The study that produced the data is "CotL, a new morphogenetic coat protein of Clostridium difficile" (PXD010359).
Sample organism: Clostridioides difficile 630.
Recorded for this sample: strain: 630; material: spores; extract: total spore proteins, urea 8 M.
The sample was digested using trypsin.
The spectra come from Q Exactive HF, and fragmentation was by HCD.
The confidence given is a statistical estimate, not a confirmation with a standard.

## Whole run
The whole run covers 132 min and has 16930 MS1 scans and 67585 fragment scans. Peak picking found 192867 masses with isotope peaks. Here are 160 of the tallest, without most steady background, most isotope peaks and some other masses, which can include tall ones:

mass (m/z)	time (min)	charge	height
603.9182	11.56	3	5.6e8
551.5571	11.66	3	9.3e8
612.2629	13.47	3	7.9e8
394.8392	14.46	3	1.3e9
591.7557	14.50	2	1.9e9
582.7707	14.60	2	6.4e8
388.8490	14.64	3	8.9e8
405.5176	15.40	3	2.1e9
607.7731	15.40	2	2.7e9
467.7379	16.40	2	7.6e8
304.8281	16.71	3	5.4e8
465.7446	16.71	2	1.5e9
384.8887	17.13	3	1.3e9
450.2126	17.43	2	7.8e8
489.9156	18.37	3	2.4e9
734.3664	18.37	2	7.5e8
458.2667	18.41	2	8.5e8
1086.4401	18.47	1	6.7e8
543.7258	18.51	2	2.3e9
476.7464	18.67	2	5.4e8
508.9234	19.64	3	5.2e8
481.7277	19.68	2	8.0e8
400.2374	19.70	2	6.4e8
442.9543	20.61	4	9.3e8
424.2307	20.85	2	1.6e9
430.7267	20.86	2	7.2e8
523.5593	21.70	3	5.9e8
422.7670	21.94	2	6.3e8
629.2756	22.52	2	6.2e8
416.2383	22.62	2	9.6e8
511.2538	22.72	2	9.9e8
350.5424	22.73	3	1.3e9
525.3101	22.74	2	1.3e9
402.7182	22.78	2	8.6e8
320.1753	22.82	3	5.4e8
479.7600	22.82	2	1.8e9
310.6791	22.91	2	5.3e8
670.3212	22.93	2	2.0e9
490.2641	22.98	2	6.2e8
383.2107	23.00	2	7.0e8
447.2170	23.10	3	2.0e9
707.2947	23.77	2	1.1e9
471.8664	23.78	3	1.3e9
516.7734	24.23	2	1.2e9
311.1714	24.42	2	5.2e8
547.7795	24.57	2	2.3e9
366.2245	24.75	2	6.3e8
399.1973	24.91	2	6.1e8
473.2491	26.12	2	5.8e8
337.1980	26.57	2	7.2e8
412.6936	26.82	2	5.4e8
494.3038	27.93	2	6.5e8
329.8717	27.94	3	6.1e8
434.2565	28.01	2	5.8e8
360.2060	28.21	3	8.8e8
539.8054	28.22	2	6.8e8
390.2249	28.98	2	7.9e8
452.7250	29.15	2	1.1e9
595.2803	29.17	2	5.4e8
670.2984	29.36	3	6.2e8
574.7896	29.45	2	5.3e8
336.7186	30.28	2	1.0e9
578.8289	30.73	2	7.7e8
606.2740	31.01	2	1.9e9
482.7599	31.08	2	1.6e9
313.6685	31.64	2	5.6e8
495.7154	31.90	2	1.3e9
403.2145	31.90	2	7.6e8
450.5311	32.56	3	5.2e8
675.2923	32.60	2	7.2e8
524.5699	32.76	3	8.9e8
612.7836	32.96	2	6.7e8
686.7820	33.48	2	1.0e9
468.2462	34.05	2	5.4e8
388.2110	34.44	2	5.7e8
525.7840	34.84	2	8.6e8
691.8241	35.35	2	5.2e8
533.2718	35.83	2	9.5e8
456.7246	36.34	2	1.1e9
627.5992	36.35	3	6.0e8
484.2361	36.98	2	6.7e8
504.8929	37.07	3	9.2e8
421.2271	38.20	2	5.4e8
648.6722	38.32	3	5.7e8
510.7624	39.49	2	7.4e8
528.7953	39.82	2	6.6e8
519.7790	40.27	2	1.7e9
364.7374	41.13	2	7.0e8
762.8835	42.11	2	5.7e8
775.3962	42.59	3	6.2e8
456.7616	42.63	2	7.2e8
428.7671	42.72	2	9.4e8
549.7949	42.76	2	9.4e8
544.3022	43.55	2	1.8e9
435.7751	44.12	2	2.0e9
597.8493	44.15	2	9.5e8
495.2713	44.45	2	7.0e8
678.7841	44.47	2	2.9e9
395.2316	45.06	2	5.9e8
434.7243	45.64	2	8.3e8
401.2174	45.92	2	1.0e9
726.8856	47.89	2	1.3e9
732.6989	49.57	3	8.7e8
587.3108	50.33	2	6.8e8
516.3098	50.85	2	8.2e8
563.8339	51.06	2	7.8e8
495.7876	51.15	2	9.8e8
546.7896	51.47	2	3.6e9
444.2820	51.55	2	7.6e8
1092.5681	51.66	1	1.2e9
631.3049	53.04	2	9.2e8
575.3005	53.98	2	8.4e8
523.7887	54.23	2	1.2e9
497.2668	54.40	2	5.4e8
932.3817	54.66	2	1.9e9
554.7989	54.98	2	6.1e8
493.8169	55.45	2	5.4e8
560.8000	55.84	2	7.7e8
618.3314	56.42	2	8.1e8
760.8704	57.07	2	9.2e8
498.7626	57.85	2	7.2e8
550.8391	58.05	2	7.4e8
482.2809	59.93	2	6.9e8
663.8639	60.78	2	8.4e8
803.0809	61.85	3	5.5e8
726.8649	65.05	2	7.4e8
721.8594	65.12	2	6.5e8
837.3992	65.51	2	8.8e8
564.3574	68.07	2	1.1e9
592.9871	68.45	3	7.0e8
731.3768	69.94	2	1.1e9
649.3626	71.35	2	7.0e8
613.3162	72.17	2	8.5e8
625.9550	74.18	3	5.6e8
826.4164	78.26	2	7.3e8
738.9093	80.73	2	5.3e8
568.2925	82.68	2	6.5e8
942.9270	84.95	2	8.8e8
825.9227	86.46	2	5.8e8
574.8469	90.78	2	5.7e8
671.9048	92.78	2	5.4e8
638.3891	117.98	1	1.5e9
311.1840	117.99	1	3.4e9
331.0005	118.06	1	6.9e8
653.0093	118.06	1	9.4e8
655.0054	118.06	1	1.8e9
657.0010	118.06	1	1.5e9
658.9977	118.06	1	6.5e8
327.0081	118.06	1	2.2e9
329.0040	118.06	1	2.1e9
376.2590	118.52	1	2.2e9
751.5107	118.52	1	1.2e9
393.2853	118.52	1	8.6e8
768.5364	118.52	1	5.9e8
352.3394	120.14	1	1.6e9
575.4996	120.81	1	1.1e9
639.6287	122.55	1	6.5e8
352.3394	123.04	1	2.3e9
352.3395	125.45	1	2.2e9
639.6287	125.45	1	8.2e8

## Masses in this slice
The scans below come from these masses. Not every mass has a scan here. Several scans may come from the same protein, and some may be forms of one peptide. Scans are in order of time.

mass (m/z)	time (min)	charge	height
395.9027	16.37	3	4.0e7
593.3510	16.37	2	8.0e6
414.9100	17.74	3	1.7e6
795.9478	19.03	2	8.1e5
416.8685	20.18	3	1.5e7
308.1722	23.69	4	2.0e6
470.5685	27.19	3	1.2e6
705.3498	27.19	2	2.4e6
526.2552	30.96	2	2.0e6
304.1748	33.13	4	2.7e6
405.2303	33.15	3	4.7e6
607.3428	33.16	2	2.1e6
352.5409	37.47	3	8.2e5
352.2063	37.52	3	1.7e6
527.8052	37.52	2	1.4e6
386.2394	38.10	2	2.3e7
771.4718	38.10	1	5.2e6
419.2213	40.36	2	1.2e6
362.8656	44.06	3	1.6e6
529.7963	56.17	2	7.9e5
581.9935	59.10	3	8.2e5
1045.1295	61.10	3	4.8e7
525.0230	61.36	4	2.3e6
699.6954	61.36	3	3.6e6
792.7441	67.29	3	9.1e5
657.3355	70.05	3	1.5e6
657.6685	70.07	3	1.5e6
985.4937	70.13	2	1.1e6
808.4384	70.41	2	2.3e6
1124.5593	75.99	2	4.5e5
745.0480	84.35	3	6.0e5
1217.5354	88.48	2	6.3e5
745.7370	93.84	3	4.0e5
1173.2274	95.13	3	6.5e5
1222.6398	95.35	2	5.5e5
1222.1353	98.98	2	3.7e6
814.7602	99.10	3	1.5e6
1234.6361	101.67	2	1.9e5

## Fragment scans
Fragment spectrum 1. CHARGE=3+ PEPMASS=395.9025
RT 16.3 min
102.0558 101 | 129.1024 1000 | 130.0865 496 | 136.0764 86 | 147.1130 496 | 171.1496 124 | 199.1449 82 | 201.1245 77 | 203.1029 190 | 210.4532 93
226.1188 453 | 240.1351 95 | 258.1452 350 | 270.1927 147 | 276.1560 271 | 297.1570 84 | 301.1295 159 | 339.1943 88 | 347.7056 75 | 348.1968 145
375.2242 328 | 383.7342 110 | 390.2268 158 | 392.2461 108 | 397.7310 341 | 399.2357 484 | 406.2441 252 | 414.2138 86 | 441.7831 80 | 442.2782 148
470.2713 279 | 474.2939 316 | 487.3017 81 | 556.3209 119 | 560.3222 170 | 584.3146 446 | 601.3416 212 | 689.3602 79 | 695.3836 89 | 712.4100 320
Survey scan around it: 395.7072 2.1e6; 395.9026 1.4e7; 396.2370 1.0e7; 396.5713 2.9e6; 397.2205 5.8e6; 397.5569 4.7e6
Call: RIEANKVVEK
Reliability: 0.99
Labelled peaks:
Imm-E: 102.06
y1-H2O: 129.10
y1-NH3: 130.09
y1: 147.11
internal VV-CO: 171.15
internal VV: 199.14
y2-H2O: 258.15
b2: 270.19
y2: 276.16
b6-H2O 2+: 347.71
b6-NH3 2+: 348.20
y3: 375.22
precursor-NH3 3+: 390.23
b7-NH3 2+: 397.73
b3: 399.24
b7 2+: 406.24
a4: 442.28
b4: 470.27
y4: 474.29
a5: 556.32
b5: 584.31
b6-NH3: 695.38
b6: 712.41

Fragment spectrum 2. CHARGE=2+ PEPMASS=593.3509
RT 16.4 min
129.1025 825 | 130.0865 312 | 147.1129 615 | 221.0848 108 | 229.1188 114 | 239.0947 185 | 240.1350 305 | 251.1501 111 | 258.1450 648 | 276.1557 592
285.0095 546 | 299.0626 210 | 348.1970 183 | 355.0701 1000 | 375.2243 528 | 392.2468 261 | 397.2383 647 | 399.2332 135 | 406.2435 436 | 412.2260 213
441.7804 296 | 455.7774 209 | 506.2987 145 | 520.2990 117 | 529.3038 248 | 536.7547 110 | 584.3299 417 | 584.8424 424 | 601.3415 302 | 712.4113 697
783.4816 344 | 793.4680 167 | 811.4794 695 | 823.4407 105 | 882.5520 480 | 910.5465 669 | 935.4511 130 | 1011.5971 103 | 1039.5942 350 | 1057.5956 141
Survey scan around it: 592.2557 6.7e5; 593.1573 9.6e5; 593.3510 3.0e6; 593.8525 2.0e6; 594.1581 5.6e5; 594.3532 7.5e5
Same neutral mass as scan 1, at another charge and at about the same time. Shared peaks include that scan's b3, b6, b7 2+, y1, y2 and y3.
Call: RIEANKVVEK
Reliability: 0.99
Labelled peaks:
y1-H2O: 129.10
y1-NH3: 130.09
y1: 147.11
internal VE: 229.12
y2-H2O: 258.15
y2: 276.16
b6-NH3 2+: 348.20
y3: 375.22
b7-H2O 2+: 397.24
b3: 399.23
b7 2+: 406.24
b8 2+: 455.78
y9-H2O 2+: 506.30
b9 2+: 520.30
precursor-NH3 2+: 584.84
b6: 712.41
a7: 783.48
b7-H2O: 793.47
b7: 811.48
a8: 882.55
b8: 910.55
a9: 1011.60
b9: 1039.59

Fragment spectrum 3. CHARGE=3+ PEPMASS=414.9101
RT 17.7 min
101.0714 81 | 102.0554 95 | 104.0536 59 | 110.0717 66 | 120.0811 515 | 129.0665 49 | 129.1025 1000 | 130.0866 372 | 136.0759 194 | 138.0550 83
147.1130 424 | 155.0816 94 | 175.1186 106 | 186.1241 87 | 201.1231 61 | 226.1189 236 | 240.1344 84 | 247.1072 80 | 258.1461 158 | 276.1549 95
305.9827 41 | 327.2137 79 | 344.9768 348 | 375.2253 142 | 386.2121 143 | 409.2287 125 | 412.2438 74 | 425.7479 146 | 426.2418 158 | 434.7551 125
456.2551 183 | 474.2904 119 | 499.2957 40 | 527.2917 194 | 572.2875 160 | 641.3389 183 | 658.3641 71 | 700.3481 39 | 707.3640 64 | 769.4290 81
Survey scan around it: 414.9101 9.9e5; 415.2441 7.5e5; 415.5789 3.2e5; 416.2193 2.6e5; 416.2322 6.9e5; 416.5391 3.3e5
Relative to scan 2, this peptide measures about 57.02 Da heavier. Recurring here: scan 2's y1, y2 and y3. Shifted by that mass, divided by the ion's charge: that scan's b3 to 456.26, b6 to 769.43, b7 2+ to 434.76.
Call: [Carbamidomethyl]-RIEANKVVEK
Reliability: 0.70
Labelled peaks:
Imm-E: 102.06
y1-H2O: 129.10
y1-NH3: 130.09
y1: 147.11
y2-H2O: 258.15
y2: 276.15
b2: 327.21
y3: 375.23
precursor-NH3 3+: 409.23
b7-H2O 2+: 425.75
b7-NH3 2+: 426.24
b7 2+: 434.76
b3: 456.26
y4: 474.29
a4: 499.30
b4: 527.29
b5: 641.34
b6: 769.43

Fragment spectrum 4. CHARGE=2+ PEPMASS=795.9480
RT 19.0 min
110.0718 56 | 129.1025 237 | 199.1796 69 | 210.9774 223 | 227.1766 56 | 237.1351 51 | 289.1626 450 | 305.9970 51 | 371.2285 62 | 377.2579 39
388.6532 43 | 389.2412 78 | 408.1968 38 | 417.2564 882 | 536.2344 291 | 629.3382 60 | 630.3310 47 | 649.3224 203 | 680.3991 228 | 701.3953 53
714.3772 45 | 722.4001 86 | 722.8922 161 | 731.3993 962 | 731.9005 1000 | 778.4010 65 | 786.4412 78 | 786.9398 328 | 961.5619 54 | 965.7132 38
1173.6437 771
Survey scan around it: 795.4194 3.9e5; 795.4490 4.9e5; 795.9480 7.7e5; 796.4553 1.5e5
Call: unknown

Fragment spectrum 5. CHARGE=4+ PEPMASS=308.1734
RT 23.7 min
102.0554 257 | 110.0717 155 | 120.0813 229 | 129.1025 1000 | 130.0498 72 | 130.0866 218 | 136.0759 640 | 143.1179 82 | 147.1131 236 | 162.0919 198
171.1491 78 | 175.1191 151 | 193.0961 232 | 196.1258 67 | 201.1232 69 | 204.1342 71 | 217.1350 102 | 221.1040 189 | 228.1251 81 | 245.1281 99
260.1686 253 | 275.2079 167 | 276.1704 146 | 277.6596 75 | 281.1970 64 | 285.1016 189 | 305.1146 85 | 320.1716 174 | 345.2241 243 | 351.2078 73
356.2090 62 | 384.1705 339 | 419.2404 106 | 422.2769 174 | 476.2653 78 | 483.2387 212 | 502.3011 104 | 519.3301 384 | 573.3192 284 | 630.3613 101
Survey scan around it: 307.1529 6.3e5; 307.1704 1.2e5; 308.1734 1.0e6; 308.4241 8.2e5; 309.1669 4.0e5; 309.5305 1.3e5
Call: VM[Oxidation]HVVEPFKK
Reliability: 0.99
Labelled peaks:
Imm-E: 102.06
Imm-H: 110.07
Imm-F: 120.08
y1-H2O: 129.10
y1-NH3: 130.09
y1: 147.11
y4 2+: 260.17
y2: 275.21
b3-CH4SO: 320.17
b3: 384.17
b4-CH4SO: 419.24
y3: 422.28
b4: 483.24
y4-NH3: 502.30
y4: 519.33
y5-H2O: 630.36

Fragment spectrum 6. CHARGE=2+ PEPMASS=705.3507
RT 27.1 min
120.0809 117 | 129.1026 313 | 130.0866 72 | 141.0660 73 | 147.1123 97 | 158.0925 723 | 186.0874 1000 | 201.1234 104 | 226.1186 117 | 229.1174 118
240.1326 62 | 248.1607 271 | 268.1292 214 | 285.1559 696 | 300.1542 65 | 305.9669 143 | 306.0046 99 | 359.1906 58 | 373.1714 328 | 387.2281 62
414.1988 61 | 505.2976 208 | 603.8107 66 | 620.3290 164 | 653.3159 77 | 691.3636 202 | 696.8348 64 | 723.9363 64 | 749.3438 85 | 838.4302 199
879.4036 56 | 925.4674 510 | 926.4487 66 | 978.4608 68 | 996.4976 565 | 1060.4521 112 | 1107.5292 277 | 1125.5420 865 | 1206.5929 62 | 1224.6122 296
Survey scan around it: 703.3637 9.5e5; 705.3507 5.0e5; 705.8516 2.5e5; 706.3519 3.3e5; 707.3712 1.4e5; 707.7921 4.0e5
Call: NAVEASFADKETK
Reliability: 0.99
Labelled peaks:
Imm-F: 120.08
y1-H2O: 129.10
y1-NH3: 130.09
y1: 147.11
a2: 158.09
b2: 186.09
internal VE-CO: 201.12
internal VE: 229.12
y2: 248.16
b3-NH3: 268.13
b3: 285.16
internal AVE: 300.15
y3-H2O: 359.19
internal DKE: 373.17
b4: 414.20
y4: 505.30
y5: 620.33
y6: 691.36
precursor-NH3 2+: 696.83
y7: 838.43
y8: 925.47
y9: 996.50
y10-H2O: 1107.53
y10: 1125.54
y11-H2O: 1206.59
y11: 1224.61

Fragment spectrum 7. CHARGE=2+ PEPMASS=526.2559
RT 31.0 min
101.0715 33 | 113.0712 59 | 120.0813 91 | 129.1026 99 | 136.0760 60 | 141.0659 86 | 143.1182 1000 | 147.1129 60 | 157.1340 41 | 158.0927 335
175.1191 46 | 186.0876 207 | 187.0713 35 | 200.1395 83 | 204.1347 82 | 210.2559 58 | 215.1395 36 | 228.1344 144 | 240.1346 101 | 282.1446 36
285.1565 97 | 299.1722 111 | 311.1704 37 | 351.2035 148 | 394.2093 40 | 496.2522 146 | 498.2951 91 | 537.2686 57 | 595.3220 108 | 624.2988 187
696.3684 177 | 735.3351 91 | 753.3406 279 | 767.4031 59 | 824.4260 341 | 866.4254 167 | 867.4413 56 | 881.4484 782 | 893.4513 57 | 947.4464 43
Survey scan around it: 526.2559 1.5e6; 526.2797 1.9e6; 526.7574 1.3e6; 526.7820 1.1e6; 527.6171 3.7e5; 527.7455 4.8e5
Call: NAVEASFADK
Reliability: 0.35
Labelled peaks:
Imm-F: 120.08
y1-H2O: 129.10
y1: 147.11
a2: 158.09
b2: 186.09
b3: 285.16
y8: 866.43

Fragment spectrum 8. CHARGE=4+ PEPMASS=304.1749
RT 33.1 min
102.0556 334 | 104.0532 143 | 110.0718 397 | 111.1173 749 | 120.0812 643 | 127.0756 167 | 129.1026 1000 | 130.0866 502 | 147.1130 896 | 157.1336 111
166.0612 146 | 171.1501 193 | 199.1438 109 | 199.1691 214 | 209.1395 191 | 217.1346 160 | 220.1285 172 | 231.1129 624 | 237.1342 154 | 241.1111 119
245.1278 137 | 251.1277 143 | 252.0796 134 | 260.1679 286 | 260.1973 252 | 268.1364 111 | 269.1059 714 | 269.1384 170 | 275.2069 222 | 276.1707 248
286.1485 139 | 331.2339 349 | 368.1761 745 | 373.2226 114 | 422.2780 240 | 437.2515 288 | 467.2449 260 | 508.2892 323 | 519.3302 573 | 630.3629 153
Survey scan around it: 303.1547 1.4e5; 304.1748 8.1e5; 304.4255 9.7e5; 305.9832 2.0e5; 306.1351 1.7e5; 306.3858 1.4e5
Compared with scan 5, the neutral mass is about 15.99 Da lighter. The peaks in common include scan 5's y1, y2, y3, y4 and y4 2+. Shifted by that mass: scan 5's b3 to 368.18, b4 to 467.24.
Call: VMHVVEPFKK
Reliability: 0.99
Labelled peaks:
Imm-E: 102.06
Imm-M: 104.05
Imm-H: 110.07
Imm-F: 120.08
y1-H2O: 129.10
y1-NH3: 130.09
y1: 147.11
internal VV-CO: 171.15
internal VV: 199.14
internal HV-CO: 209.14
internal PF-CO: 217.13
b2: 231.11
internal HV: 237.13
internal MH-CO: 241.11
internal PF: 245.13
y4 2+: 260.17
internal MH: 269.11
y2: 275.21
internal FK: 276.17
b3: 368.18
internal PFK: 373.22
y3: 422.28
b4: 467.24
y4: 519.33
y5-H2O: 630.36

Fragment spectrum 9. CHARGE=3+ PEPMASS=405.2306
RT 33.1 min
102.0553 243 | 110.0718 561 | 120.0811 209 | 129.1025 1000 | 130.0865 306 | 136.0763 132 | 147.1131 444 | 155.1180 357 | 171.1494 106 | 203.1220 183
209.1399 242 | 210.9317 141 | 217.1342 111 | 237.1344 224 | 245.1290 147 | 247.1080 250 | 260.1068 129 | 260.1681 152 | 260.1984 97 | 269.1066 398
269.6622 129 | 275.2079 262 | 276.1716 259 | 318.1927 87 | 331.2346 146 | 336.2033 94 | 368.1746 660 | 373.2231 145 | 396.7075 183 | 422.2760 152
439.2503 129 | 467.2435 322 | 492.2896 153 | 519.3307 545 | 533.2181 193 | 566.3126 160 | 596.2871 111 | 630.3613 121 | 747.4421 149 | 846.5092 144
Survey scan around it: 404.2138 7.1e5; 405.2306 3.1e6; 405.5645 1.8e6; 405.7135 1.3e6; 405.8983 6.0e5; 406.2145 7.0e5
Same neutral mass as scan 8, at another charge and at about the same time. The peaks in common include that scan's b3, b4, y1, y2, y3, y4 and y4 2+.
Call: VMHVVEPFKK
Reliability: 0.99
Labelled peaks:
Imm-E: 102.06
Imm-H: 110.07
Imm-F: 120.08
y1-H2O: 129.10
y1-NH3: 130.09
y1: 147.11
a2: 203.12
internal HV-CO: 209.14
internal PF-CO: 217.13
internal HV: 237.13
internal PF: 245.13
y4 2+: 260.17
internal MH: 269.11
y2: 275.21
internal FK: 276.17
internal HVV: 336.20
b3: 368.17
internal PFK: 373.22
b7 2+: 396.71
y3: 422.28
a4: 439.25
b4: 467.24
y8 2+: 492.29
y4: 519.33
b5: 566.31
y5-H2O: 630.36
y6: 747.44
y7: 846.51

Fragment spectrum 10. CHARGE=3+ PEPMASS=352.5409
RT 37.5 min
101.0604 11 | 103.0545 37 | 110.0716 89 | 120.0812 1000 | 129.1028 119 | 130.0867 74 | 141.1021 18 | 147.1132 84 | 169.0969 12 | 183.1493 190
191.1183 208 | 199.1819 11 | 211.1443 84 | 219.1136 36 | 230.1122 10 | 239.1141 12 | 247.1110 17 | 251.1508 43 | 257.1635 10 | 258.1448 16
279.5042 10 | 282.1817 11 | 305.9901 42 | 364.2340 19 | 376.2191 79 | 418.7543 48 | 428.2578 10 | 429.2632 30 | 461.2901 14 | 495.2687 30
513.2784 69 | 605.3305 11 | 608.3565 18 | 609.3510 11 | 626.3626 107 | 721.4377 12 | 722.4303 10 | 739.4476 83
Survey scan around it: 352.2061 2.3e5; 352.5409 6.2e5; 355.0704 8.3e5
Call: FAPLLHTQK isolated at M+1
Reliability: 0.99
Labelled peaks:
Imm-H: 110.07
Imm-F: 120.08
y1-H2O: 129.10
y1-NH3: 130.09
internal AP-CO: 141.10
y1: 147.11
internal AP: 169.10
internal PL-CO: 183.15
a2: 191.12
internal PL: 211.14
b2: 219.11
internal TQ: 230.11
internal HT: 239.11
internal LH: 251.15
y2-H2O: 257.16
y2-NH3: 258.14
y7 3+: 279.50
internal APL: 282.18
internal LLH: 364.23
y3: 376.22
y7 2+: 418.75
internal PLLH: 461.29
y4-H2O: 495.27
y4: 513.28
y5-H2O: 608.36
y5: 626.36
y6-H2O: 721.44
y6: 739.45

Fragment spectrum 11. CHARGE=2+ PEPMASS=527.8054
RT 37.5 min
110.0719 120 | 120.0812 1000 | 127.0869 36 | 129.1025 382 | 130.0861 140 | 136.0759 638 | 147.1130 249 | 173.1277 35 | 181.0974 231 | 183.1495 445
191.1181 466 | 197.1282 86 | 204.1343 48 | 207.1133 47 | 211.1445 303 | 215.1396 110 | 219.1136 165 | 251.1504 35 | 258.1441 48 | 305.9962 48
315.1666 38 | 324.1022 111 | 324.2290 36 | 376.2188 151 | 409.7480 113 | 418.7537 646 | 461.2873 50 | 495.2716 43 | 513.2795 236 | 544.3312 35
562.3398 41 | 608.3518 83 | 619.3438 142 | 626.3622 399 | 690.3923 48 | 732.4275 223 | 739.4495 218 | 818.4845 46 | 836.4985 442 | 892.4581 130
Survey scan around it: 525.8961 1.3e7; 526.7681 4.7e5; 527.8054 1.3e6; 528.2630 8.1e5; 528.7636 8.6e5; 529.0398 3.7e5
Call: FAPLLHTQK
Reliability: 0.99
Labelled peaks:
Imm-H: 110.07
Imm-F: 120.08
y1-H2O: 129.10
y1-NH3: 130.09
y1: 147.11
internal PL-CO: 183.15
a2: 191.12
internal PL: 211.14
b2: 219.11
internal LH: 251.15
y2-NH3: 258.14
internal PLL: 324.23
y3: 376.22
y7-H2O 2+: 409.75
y7 2+: 418.75
internal PLLH: 461.29
y4-H2O: 495.27
y4: 513.28
internal PLLHT: 562.34
y5-H2O: 608.35
y5: 626.36
internal PLLHTQ: 690.39
y6: 739.45
y7-H2O: 818.48
y7: 836.50

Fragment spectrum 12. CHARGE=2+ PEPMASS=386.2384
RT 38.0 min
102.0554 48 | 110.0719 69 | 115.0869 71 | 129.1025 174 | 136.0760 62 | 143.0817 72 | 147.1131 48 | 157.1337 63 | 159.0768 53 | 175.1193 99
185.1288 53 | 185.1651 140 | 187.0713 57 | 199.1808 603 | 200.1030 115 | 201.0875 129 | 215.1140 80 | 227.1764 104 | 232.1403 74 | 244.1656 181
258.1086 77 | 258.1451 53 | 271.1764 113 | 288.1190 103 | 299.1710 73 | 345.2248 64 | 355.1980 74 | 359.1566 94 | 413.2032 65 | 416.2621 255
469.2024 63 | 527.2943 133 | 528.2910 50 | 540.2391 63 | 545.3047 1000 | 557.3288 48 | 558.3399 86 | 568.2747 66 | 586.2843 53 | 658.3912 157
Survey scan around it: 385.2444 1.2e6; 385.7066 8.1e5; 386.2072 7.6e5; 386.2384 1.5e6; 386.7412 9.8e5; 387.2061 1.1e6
Call: LIEAIGR
Reliability: 0.99
Labelled peaks:
Imm-E: 102.06
internal AI-CO: 157.13
y1: 175.12
internal AI: 185.13
a2: 199.18
internal EA: 201.09
y2-NH3: 215.11
b2: 227.18
y2: 232.14
y3: 345.22
y4: 416.26
y5-H2O: 527.29
y5: 545.30
y6: 658.39

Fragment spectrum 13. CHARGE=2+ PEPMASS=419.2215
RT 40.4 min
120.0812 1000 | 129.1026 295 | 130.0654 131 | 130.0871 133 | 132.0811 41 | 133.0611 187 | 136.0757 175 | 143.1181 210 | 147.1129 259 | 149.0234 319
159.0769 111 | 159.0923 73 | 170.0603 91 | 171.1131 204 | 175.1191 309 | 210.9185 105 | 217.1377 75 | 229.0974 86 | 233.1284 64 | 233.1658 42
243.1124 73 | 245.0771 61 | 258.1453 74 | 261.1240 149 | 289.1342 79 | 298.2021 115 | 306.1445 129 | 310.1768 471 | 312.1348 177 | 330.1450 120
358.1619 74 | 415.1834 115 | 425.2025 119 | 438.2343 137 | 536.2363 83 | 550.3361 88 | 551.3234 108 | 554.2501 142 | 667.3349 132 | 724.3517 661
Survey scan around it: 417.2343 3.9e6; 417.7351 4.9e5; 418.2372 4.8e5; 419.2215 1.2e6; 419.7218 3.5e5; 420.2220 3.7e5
Call: LGLEDYK
Reliability: 0.50
Alternative assignments: LGIEDYK, probability 0.50
I/L variants: identical fragment masses.
Labelled peaks under the best match:
y1-H2O: 129.10
y1-NH3: 130.09
Imm-Y: 136.08
a2: 143.12
y1: 147.11
b2: 171.11
y2: 310.18
internal LED: 358.16
internal GLED: 415.18
y3: 425.20
y4-H2O: 536.24
y4: 554.25
y5: 667.33
y6: 724.35

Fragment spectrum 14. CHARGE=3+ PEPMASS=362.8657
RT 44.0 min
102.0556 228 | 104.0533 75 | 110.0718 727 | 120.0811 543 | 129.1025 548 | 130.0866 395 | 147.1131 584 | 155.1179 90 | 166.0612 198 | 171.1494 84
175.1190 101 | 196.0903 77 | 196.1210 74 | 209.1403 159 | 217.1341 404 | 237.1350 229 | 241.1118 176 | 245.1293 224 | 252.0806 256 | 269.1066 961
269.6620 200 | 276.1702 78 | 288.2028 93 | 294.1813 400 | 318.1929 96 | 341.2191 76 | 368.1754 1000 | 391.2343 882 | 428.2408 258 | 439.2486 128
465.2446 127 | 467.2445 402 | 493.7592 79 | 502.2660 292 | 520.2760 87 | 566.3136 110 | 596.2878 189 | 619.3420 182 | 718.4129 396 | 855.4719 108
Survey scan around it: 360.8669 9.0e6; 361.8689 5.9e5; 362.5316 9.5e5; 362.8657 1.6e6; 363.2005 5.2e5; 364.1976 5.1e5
Call: VMHVVEPFK isolated at M+1
Reliability: 0.99
Labelled peaks:
Imm-E: 102.06
Imm-M: 104.05
Imm-H: 110.07
Imm-F: 120.08
y1-H2O: 129.10
y1-NH3: 130.09
y1: 147.11
y3 2+: 196.12
internal HV-CO: 209.14
internal PF-CO: 217.13
internal HV: 237.14
internal MH-CO: 241.11
internal PF: 245.13
internal MH: 269.11
y2-H2O: 276.17
y2: 294.18
b3: 368.18
y3: 391.23
y7 2+: 428.24
a4: 439.25
internal HVVE: 465.24
b4: 467.24
y8 2+: 493.76
y4-H2O: 502.27
y4: 520.28
b5: 566.31
y5: 619.34
y6: 718.41
y7: 855.47

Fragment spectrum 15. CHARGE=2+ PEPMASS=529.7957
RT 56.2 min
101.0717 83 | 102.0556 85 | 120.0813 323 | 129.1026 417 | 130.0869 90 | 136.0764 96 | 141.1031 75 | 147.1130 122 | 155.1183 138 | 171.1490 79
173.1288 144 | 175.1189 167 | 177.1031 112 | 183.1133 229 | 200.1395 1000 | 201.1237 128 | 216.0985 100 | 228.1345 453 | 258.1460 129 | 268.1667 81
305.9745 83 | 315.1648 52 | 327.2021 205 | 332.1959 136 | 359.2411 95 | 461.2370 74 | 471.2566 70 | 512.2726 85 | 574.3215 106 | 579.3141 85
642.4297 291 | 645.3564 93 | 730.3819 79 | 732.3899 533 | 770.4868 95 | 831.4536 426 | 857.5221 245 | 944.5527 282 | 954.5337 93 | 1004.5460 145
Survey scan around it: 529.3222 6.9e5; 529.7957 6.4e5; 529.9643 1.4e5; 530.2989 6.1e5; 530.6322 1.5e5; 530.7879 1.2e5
Call: NLVSALENAK
Reliability: 0.99
Labelled peaks:
Imm-E: 102.06
y1-H2O: 129.10
y1-NH3: 130.09
y1: 147.11
a2: 200.14
y2-NH3: 201.12
b2: 228.13
internal VSA: 258.15
y3-NH3: 315.16
b3: 327.20
y3: 332.20
y4: 461.24
y5: 574.32
y6: 645.36
y7: 732.39
y8: 831.45
y9: 944.55
Likely interfering peptide: ISSQIGIAIR (2+, m/z 529.32): y1 175.12, y3 359.24, y6 642.43, y7 770.49, y8 857.52

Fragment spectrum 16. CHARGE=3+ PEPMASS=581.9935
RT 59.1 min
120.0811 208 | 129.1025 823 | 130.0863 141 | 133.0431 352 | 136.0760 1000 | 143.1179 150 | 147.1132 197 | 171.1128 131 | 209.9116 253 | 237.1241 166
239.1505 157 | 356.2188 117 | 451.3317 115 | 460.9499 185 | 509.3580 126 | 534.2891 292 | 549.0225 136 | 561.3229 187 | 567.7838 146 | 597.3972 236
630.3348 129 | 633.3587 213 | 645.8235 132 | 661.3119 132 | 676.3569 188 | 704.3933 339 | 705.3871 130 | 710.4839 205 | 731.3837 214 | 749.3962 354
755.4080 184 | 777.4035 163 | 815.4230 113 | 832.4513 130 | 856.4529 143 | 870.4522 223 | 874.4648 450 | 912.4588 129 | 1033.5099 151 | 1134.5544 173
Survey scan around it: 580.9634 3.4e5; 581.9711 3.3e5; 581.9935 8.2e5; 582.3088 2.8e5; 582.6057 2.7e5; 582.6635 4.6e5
Call: KILLELC[Carbamidomethyl]PTSNVQTK
Reliability: 0.90
Labelled peaks:
y1-H2O: 129.10
y1-NH3: 130.09
Imm-C(cam): 133.04
y1: 147.11
internal LLE: 356.22
b4-NH3: 451.33
b5: 597.40
y6: 676.36
b6: 710.48
y7: 777.40
y8-H2O: 856.45
y8: 874.46

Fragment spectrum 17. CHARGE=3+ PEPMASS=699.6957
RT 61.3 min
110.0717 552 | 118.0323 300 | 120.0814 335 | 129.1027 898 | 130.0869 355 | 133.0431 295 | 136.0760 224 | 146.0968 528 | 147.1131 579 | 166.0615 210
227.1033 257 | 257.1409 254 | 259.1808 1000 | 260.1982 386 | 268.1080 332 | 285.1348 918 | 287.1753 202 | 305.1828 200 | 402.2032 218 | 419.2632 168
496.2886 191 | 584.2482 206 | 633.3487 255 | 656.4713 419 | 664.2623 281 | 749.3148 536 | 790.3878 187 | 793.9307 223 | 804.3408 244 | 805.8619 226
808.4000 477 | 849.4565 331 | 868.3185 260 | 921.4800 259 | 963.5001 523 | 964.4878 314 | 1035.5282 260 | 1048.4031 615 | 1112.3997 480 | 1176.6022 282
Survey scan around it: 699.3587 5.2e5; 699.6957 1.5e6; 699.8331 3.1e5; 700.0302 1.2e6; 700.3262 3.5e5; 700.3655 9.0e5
Call: FHPEPSIINVNGMEIGSKK
Reliability: 0.99
Labelled peaks:
Imm-H: 110.07
Imm-F: 120.08
y1-H2O: 129.10
y1-NH3: 130.09
y1: 147.11
a2: 257.14
b2: 285.13
y4: 419.26
b7-H2O: 790.39
y15 2+: 793.93
b7: 808.40
y8: 849.46
b8: 921.48
y9: 963.50
b9: 1035.53
y11: 1176.60

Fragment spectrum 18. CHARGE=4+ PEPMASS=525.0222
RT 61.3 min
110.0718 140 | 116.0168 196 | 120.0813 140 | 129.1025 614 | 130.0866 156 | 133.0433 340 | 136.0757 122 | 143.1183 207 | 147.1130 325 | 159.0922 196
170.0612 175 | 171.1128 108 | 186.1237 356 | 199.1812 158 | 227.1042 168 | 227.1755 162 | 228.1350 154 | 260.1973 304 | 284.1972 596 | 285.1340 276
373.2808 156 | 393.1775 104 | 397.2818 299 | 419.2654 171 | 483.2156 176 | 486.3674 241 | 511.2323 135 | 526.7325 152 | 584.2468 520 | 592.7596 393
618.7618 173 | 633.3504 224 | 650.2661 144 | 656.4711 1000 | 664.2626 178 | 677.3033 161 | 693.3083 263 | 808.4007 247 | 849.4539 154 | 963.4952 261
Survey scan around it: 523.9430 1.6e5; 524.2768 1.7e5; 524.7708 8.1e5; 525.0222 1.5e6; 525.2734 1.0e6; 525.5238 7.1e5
The same neutral mass as scan 17, at another charge and at about the same time. The peaks in common include that scan's b2, b7, y1, y4, y8 and y9.
Call: FHPEPSIINVNGMEIGSKK
Reliability: 0.90
Labelled peaks:
Imm-H: 110.07
Imm-F: 120.08
y1-H2O: 129.10
y1-NH3: 130.09
y1: 147.11
b2: 285.13
y4: 419.27
b4: 511.23
b6-H2O: 677.30
b7: 808.40
y8: 849.45
y9: 963.50
Likely interfering peptide: KGNPVHC[Carbamidomethyl]GDSDC[Carbamidomethyl]IGILIIK (4+, m/z 524.77): b2 186.12, y2 260.20, y3 373.28, y4 486.37, b6 633.35, y6 656.47

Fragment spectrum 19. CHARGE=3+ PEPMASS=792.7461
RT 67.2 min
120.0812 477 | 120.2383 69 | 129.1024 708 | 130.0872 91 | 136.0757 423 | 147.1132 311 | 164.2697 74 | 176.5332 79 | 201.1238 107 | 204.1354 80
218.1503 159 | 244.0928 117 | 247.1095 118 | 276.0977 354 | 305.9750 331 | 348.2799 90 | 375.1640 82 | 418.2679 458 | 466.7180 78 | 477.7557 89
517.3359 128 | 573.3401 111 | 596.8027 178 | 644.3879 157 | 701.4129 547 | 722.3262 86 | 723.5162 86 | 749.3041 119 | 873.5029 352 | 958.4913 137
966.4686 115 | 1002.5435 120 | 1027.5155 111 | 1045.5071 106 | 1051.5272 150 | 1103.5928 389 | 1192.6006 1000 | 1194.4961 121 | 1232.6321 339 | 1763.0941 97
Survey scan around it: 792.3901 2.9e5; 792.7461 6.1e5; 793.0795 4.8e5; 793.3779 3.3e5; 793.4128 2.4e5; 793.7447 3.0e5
Call: KIAM[Oxidation]IAGPC[Carbamidomethyl]SVETEDQIVSIAK
Reliability: 0.99
Labelled peaks:
y1-H2O: 129.10
y1-NH3: 130.09
y1: 147.11
y2-NH3: 201.12
y2: 218.15
internal DQ: 244.09
y4: 418.27
y5: 517.34
b5: 573.34
b6: 644.39
b7: 701.41
y8: 873.50
b9: 958.49
y9: 1002.54
b10-H2O: 1027.52
b10: 1045.51
y10: 1103.59
y11: 1232.63

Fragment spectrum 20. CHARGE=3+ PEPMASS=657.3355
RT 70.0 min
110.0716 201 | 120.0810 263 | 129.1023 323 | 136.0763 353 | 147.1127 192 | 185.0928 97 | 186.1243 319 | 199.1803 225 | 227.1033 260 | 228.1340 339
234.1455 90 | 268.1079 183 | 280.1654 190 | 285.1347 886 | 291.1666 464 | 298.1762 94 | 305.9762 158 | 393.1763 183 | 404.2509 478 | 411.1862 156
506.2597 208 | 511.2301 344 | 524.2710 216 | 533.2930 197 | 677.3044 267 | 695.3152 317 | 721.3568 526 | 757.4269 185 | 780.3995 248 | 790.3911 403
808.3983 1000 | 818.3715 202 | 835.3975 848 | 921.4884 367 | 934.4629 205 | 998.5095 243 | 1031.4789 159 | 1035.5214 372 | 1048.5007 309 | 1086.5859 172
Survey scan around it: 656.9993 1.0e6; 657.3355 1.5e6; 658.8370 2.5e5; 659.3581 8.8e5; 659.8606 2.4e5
Call: FHPEPSIINVNGMEIGSK isolated at M+1
Reliability: 0.99
Labelled peaks:
Imm-H: 110.07
Imm-F: 120.08
y1-H2O: 129.10
y1: 147.11
internal PS: 185.09
internal PE: 227.10
internal IN: 228.13
y2: 234.15
internal PSI-H2O: 280.17
b2: 285.13
y3: 291.17
internal PSI: 298.18
y4: 404.25
internal PEPS: 411.19
b4: 511.23
internal PEPSI: 524.27
y5: 533.29
b6-H2O: 677.30
b6: 695.32
y7: 721.36
a7: 780.40
b7-H2O: 790.39
b7: 808.40
y8-NH3: 818.37
y8: 835.40
b8: 921.49
y9: 934.46
y10-NH3: 1031.48
b9: 1035.52
y10: 1048.50

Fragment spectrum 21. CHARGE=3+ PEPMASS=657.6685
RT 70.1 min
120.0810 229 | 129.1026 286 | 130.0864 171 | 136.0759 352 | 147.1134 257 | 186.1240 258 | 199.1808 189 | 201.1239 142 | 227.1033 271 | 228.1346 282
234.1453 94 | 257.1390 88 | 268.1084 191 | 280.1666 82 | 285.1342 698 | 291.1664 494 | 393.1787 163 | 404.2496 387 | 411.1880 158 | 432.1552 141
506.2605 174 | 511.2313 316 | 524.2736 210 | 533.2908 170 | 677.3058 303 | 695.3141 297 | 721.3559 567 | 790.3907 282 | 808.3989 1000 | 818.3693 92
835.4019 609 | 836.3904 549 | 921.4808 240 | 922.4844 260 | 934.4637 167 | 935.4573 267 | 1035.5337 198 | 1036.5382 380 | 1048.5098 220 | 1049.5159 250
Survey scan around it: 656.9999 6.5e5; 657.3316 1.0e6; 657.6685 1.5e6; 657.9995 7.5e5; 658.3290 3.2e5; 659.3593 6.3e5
Call: FHPEPSIINVNGMEIGSK isolated at M+2
Reliability: 0.99
Labelled peaks:
Imm-F: 120.08
y1-H2O: 129.10
y1-NH3: 130.09
y1: 147.11
internal SI: 201.12
internal PE: 227.10
internal IN: 228.13
y2: 234.15
a2: 257.14
b2: 285.13
y3: 291.17
y4: 404.25
internal PEPS: 411.19
internal NGME: 432.16
b4: 511.23
internal PEPSI: 524.27
y5: 533.29
b6-H2O: 677.31
b6: 695.31
y7: 721.36
b7-H2O: 790.39
b7: 808.40
y8-NH3: 818.37
y8: 835.40
b8: 921.48
b8 isotope: 922.48
y9: 934.46
b9: 1035.53
b9 isotope: 1036.54
y10: 1048.51
y10 isotope: 1049.52

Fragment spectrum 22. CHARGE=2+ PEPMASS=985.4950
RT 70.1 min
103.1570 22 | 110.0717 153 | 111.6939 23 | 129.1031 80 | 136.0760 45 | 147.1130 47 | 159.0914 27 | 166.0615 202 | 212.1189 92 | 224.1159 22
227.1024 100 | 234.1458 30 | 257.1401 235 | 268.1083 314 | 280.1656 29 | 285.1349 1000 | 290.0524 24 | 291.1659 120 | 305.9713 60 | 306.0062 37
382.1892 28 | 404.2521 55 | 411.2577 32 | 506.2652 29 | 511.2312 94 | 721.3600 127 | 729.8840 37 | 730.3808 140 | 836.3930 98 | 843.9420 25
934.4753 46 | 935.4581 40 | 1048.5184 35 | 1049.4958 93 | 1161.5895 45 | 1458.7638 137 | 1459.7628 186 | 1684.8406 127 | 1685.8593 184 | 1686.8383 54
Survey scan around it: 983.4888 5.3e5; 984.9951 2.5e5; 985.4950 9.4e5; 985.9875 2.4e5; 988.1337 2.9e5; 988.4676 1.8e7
Call: FHPEPSIINVNGMEIGSK isolated at M+1
Reliability: 0.65
Alternative assignments: FHPEPSIINVN[Deamidated]GMEIGSK, probability 0.35
Either deamidation, or the instrument picked a heavier isotope.
Labelled peaks under the best match:
Imm-H: 110.07
y1-H2O: 129.10
y1: 147.11
internal PE: 227.10
y2: 234.15
a2: 257.14
b2: 285.13
y3: 291.17
b3: 382.19
y4: 404.25
internal PSII: 411.26
b4: 511.23
y7: 721.36
y14 2+: 729.88
y14 2+ isotope: 730.38
y9: 934.48
y10: 1048.52
y11: 1161.59
y14: 1458.76
y14 isotope: 1459.76
y16: 1684.84

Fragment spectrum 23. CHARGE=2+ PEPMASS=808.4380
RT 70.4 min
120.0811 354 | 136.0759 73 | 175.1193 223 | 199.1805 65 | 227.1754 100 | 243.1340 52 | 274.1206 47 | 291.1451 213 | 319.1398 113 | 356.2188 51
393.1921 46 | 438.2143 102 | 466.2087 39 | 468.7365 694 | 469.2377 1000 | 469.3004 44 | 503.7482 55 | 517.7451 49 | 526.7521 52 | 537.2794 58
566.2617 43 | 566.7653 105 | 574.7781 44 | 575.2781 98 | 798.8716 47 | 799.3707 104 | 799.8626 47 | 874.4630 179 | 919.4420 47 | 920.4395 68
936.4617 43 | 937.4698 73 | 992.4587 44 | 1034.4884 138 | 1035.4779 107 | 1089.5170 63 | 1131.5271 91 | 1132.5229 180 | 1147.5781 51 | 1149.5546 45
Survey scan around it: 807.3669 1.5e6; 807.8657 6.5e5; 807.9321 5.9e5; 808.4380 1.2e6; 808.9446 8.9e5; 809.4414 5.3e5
Call: ILLELC[Carbamidomethyl]PTSNVQTK
Reliability: 0.80
Labelled peaks:
a2: 199.18
b2: 227.18
b4: 469.30
y9 2+: 517.75
y8: 874.46
y9: 1034.49
y10: 1147.58

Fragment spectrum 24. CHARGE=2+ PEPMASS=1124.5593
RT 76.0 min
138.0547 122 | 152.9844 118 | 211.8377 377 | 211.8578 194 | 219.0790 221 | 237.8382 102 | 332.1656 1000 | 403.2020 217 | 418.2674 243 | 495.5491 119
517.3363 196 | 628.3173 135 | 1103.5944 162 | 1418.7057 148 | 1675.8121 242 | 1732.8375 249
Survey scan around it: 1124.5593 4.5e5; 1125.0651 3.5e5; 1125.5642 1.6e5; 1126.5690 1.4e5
Relative to scan 19, the neutral mass is about 128.11 Da lighter. The peaks in common include scan 19's y4, y5 and y10.
Call: IAM[Oxidation]IAGPC[Carbamidomethyl]SVETEDQIVSIAK
Reliability: 0.90
Labelled peaks:
internal AM[Oxidation]: 219.08
b3: 332.17
internal AM[Oxidation]IA: 403.20
y4: 418.27
y5: 517.34
y10: 1103.59
y15: 1675.81
y16: 1732.84

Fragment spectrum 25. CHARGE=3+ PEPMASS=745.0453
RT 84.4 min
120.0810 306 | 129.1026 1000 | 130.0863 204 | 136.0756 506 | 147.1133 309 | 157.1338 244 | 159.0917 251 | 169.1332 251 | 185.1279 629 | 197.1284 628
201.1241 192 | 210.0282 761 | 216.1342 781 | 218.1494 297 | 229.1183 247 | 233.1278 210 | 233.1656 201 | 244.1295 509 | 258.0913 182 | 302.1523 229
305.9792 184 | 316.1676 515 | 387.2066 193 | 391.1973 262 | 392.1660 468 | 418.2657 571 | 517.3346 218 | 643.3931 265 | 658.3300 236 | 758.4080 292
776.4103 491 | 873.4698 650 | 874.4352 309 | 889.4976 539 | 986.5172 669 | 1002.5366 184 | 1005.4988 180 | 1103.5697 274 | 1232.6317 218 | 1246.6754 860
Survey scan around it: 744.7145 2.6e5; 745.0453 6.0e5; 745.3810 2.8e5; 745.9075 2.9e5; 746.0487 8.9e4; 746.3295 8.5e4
Call: IAMIAGPC[Carbamidomethyl]SVETEDQIVSIAK isolated at M+1
Reliability: 0.90
Labelled peaks:
y1-H2O: 129.10
y1-NH3: 130.09
y1: 147.11
a2: 157.13
b2: 185.13
y2-NH3: 201.12
y2: 218.15
b3: 316.17
internal AMIA: 387.21
y4: 418.27
y5: 517.33
y9: 1002.54
y11: 1232.63

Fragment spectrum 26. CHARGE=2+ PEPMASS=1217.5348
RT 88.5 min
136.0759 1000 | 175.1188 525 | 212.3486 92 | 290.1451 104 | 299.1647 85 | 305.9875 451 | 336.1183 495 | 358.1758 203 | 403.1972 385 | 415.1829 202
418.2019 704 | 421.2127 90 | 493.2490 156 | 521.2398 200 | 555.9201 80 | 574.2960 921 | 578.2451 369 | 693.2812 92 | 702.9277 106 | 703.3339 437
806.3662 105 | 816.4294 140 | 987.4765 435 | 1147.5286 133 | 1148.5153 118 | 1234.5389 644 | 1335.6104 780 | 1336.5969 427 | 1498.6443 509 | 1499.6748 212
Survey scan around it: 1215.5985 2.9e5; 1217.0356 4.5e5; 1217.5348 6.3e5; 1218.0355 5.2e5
Call: no reliable match

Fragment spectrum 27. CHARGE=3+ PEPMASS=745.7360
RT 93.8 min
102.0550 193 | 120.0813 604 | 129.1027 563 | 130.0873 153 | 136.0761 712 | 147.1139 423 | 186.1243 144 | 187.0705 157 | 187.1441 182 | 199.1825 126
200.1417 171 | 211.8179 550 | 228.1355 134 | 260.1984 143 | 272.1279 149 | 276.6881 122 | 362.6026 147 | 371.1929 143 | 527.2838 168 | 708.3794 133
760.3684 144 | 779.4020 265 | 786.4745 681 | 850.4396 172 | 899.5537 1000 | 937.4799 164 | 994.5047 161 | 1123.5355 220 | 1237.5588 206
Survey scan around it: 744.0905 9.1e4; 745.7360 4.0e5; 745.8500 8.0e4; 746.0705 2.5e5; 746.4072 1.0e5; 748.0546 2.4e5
Call: VTIHAGEAASGENVLDAINILK
Reliability: 0.99
Labelled peaks:
Imm-E: 102.06
y1-H2O: 129.10
y1-NH3: 130.09
y1: 147.11
internal GE: 187.07
y3 2+: 187.14
internal IN-CO: 200.14
internal IN: 228.14
y2: 260.20
b7: 708.38
b8: 779.40
y7: 786.47
b9: 850.44
y8: 899.55
b10: 937.48
b11: 994.50
b12: 1123.54
b13: 1237.56

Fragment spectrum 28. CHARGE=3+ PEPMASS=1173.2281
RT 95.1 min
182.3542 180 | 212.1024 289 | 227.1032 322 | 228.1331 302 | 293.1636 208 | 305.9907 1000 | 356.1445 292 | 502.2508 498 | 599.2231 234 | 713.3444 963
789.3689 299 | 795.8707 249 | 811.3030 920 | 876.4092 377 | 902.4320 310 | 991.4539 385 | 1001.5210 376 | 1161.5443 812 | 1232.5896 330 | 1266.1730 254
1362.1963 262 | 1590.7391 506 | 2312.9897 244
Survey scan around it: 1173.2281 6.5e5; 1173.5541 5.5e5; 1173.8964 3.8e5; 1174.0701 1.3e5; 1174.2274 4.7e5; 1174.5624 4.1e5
Call: no confident match

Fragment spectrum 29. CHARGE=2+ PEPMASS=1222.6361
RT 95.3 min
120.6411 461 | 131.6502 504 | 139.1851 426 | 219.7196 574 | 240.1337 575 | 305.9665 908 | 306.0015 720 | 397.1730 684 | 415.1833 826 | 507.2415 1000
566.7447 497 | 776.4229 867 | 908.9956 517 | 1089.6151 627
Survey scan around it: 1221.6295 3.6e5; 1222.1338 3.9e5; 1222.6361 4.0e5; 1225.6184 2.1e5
Call: EGVEVNPIDGTELTVLGLVGDTSK isolated at M+2
Reliability: 0.60
Labelled peaks:
b4-H2O: 397.17
b4: 415.18
y5: 507.24
y8: 776.42
y11: 1089.62

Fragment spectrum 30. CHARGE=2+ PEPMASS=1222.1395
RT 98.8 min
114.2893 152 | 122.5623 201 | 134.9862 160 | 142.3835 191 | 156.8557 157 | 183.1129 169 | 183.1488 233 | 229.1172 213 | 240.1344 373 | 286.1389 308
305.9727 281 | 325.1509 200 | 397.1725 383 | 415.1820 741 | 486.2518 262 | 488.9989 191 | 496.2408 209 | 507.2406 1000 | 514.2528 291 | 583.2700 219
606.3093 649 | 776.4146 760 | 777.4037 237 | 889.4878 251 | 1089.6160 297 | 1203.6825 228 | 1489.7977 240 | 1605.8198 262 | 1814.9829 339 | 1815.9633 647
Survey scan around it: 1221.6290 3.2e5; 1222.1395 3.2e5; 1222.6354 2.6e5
Call: EGVEVNPIDGTELTVLGLVGDTSK isolated at M+1
Reliability: 0.90
Labelled peaks:
internal VE: 229.12
b3: 286.14
b4-H2O: 397.17
b4: 415.18
a5: 486.25
b5-H2O: 496.24
y5: 507.24
b5: 514.25
y6: 606.31
y8: 776.41
y9: 889.49
y11: 1089.62
y15: 1489.80
y18: 1814.98

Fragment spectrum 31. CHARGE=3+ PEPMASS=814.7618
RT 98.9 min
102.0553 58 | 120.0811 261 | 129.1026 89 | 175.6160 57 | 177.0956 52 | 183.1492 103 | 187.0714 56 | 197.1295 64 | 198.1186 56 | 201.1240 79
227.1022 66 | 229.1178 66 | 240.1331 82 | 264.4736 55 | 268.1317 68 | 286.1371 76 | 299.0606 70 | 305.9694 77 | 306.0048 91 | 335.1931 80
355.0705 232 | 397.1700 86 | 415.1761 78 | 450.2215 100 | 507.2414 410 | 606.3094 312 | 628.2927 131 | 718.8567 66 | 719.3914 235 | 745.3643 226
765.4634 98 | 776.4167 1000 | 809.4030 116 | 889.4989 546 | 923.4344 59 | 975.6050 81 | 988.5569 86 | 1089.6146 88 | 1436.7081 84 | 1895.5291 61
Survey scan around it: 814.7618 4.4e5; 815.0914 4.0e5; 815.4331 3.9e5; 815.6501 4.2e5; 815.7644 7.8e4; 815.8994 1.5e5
Call: EGVEVNPIDGTELTVLGLVGDTSK
Reliability: 0.99
Labelled peaks:
a1: 102.06
y1-H2O: 129.10
b2: 187.07
internal TV: 201.12
internal VE: 229.12
b3-H2O: 268.13
b3: 286.14
y3: 335.19
b4-H2O: 397.17
y4: 450.22
y5: 507.24
y6: 606.31
b6: 628.29
y7: 719.39
y8: 776.42
y9: 889.50
y10: 988.56
y11: 1089.61

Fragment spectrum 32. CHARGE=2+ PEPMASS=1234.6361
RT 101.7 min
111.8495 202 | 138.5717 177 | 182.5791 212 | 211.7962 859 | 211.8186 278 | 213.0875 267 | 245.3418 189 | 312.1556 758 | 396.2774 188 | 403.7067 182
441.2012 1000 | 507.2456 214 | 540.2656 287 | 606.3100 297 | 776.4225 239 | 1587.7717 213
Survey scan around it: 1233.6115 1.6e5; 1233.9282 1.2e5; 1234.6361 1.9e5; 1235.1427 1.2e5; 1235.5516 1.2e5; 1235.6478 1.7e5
Call: [Delta:H(2)C(2)]-EGVEVNPIDGTELTVLGLVGDTSK
Reliability: 0.40
Labelled peaks:
b2: 213.09
b3: 312.16
b4: 441.20
y5: 507.25
b5: 540.27
y6: 606.31
y8: 776.42

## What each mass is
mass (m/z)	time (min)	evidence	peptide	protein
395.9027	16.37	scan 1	RIEANKVVEK	aroF1
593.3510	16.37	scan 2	RIEANKVVEK	aroF1
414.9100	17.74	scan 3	[Carbamidomethyl]-RIEANKVVEK (uncertain)	aroF1, if the peptide is right
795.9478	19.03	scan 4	not assigned	-
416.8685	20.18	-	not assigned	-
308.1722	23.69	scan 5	VM[Oxidation]HVVEPFKK	aroF1
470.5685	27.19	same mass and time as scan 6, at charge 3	NAVEASFADKETK	add
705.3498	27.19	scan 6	NAVEASFADKETK	add
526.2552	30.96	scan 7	NAVEASFADK (only a guess)	add, if the peptide is right
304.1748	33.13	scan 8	VMHVVEPFKK	aroF1
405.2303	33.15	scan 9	VMHVVEPFKK	aroF1
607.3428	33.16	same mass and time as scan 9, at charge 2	VMHVVEPFKK	aroF1
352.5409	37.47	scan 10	FAPLLHTQK isolated at M+1	add
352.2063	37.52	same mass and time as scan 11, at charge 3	FAPLLHTQK	add
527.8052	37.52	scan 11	FAPLLHTQK	add
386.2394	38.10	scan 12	LIEAIGR	aroF1
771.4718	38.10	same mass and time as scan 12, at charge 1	LIEAIGR	aroF1
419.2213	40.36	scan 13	LGLEDYK (I or L uncertain)	add
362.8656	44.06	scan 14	VMHVVEPFK isolated at M+1	aroF1
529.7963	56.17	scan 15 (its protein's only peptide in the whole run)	NLVSALENAK	Phage protein (Q18AD6) (rests on one peptide)
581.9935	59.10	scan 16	KILLELC[Carbamidomethyl]PTSNVQTK	add
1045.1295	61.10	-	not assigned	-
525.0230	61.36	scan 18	FHPEPSIINVNGMEIGSKK	aroF1
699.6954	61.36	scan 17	FHPEPSIINVNGMEIGSKK	aroF1
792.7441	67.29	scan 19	KIAM[Oxidation]IAGPC[Carbamidomethyl]SVETEDQIVSIAK	aroF1
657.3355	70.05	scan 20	FHPEPSIINVNGMEIGSK isolated at M+1	aroF1
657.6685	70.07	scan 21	FHPEPSIINVNGMEIGSK isolated at M+2	aroF1
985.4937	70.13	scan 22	FHPEPSIINVNGMEIGSK isolated at M+1 (uncertain)	aroF1
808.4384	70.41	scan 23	ILLELC[Carbamidomethyl]PTSNVQTK (uncertain)	add, if the peptide is right
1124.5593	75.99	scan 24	IAM[Oxidation]IAGPC[Carbamidomethyl]SVETEDQIVSIAK	aroF1
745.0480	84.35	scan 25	IAMIAGPC[Carbamidomethyl]SVETEDQIVSIAK isolated at M+1	aroF1
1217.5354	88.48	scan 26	not assigned	-
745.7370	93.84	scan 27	VTIHAGEAASGENVLDAINILK	add
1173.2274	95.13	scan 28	not assigned	-
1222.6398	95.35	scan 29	EGVEVNPIDGTELTVLGLVGDTSK isolated at M+2 (uncertain)	aroF1, if the peptide is right
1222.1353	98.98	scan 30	EGVEVNPIDGTELTVLGLVGDTSK isolated at M+1	aroF1
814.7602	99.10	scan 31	EGVEVNPIDGTELTVLGLVGDTSK	aroF1
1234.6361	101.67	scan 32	[Delta:H(2)C(2)]-EGVEVNPIDGTELTVLGLVGDTSK (only a guess)	aroF1, if the peptide is right

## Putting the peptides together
- Scans 1, 2, 5, 8, 9, 12, 14, 17, 18, 19, 20, 21, 22, 24, 25, 30 and 31: 9 peptides of 3-deoxy-D-arabino-heptulosonate 7-phosphate synthase (aroF1, Q187E1). These scans cover residues 17-47, 52-71 and 76-115 of its 337 residues. Scans 3, 29 and 32 may belong here too.
- Scans 6, 10, 11, 13, 16 and 27: 5 peptides of Adenosine deaminase (add, Q186V5). These scans cover residues 98-106, 193-214, 238-252, 299-305 and 310-322 of its 329 residues. Scans 7 and 23 may belong here too.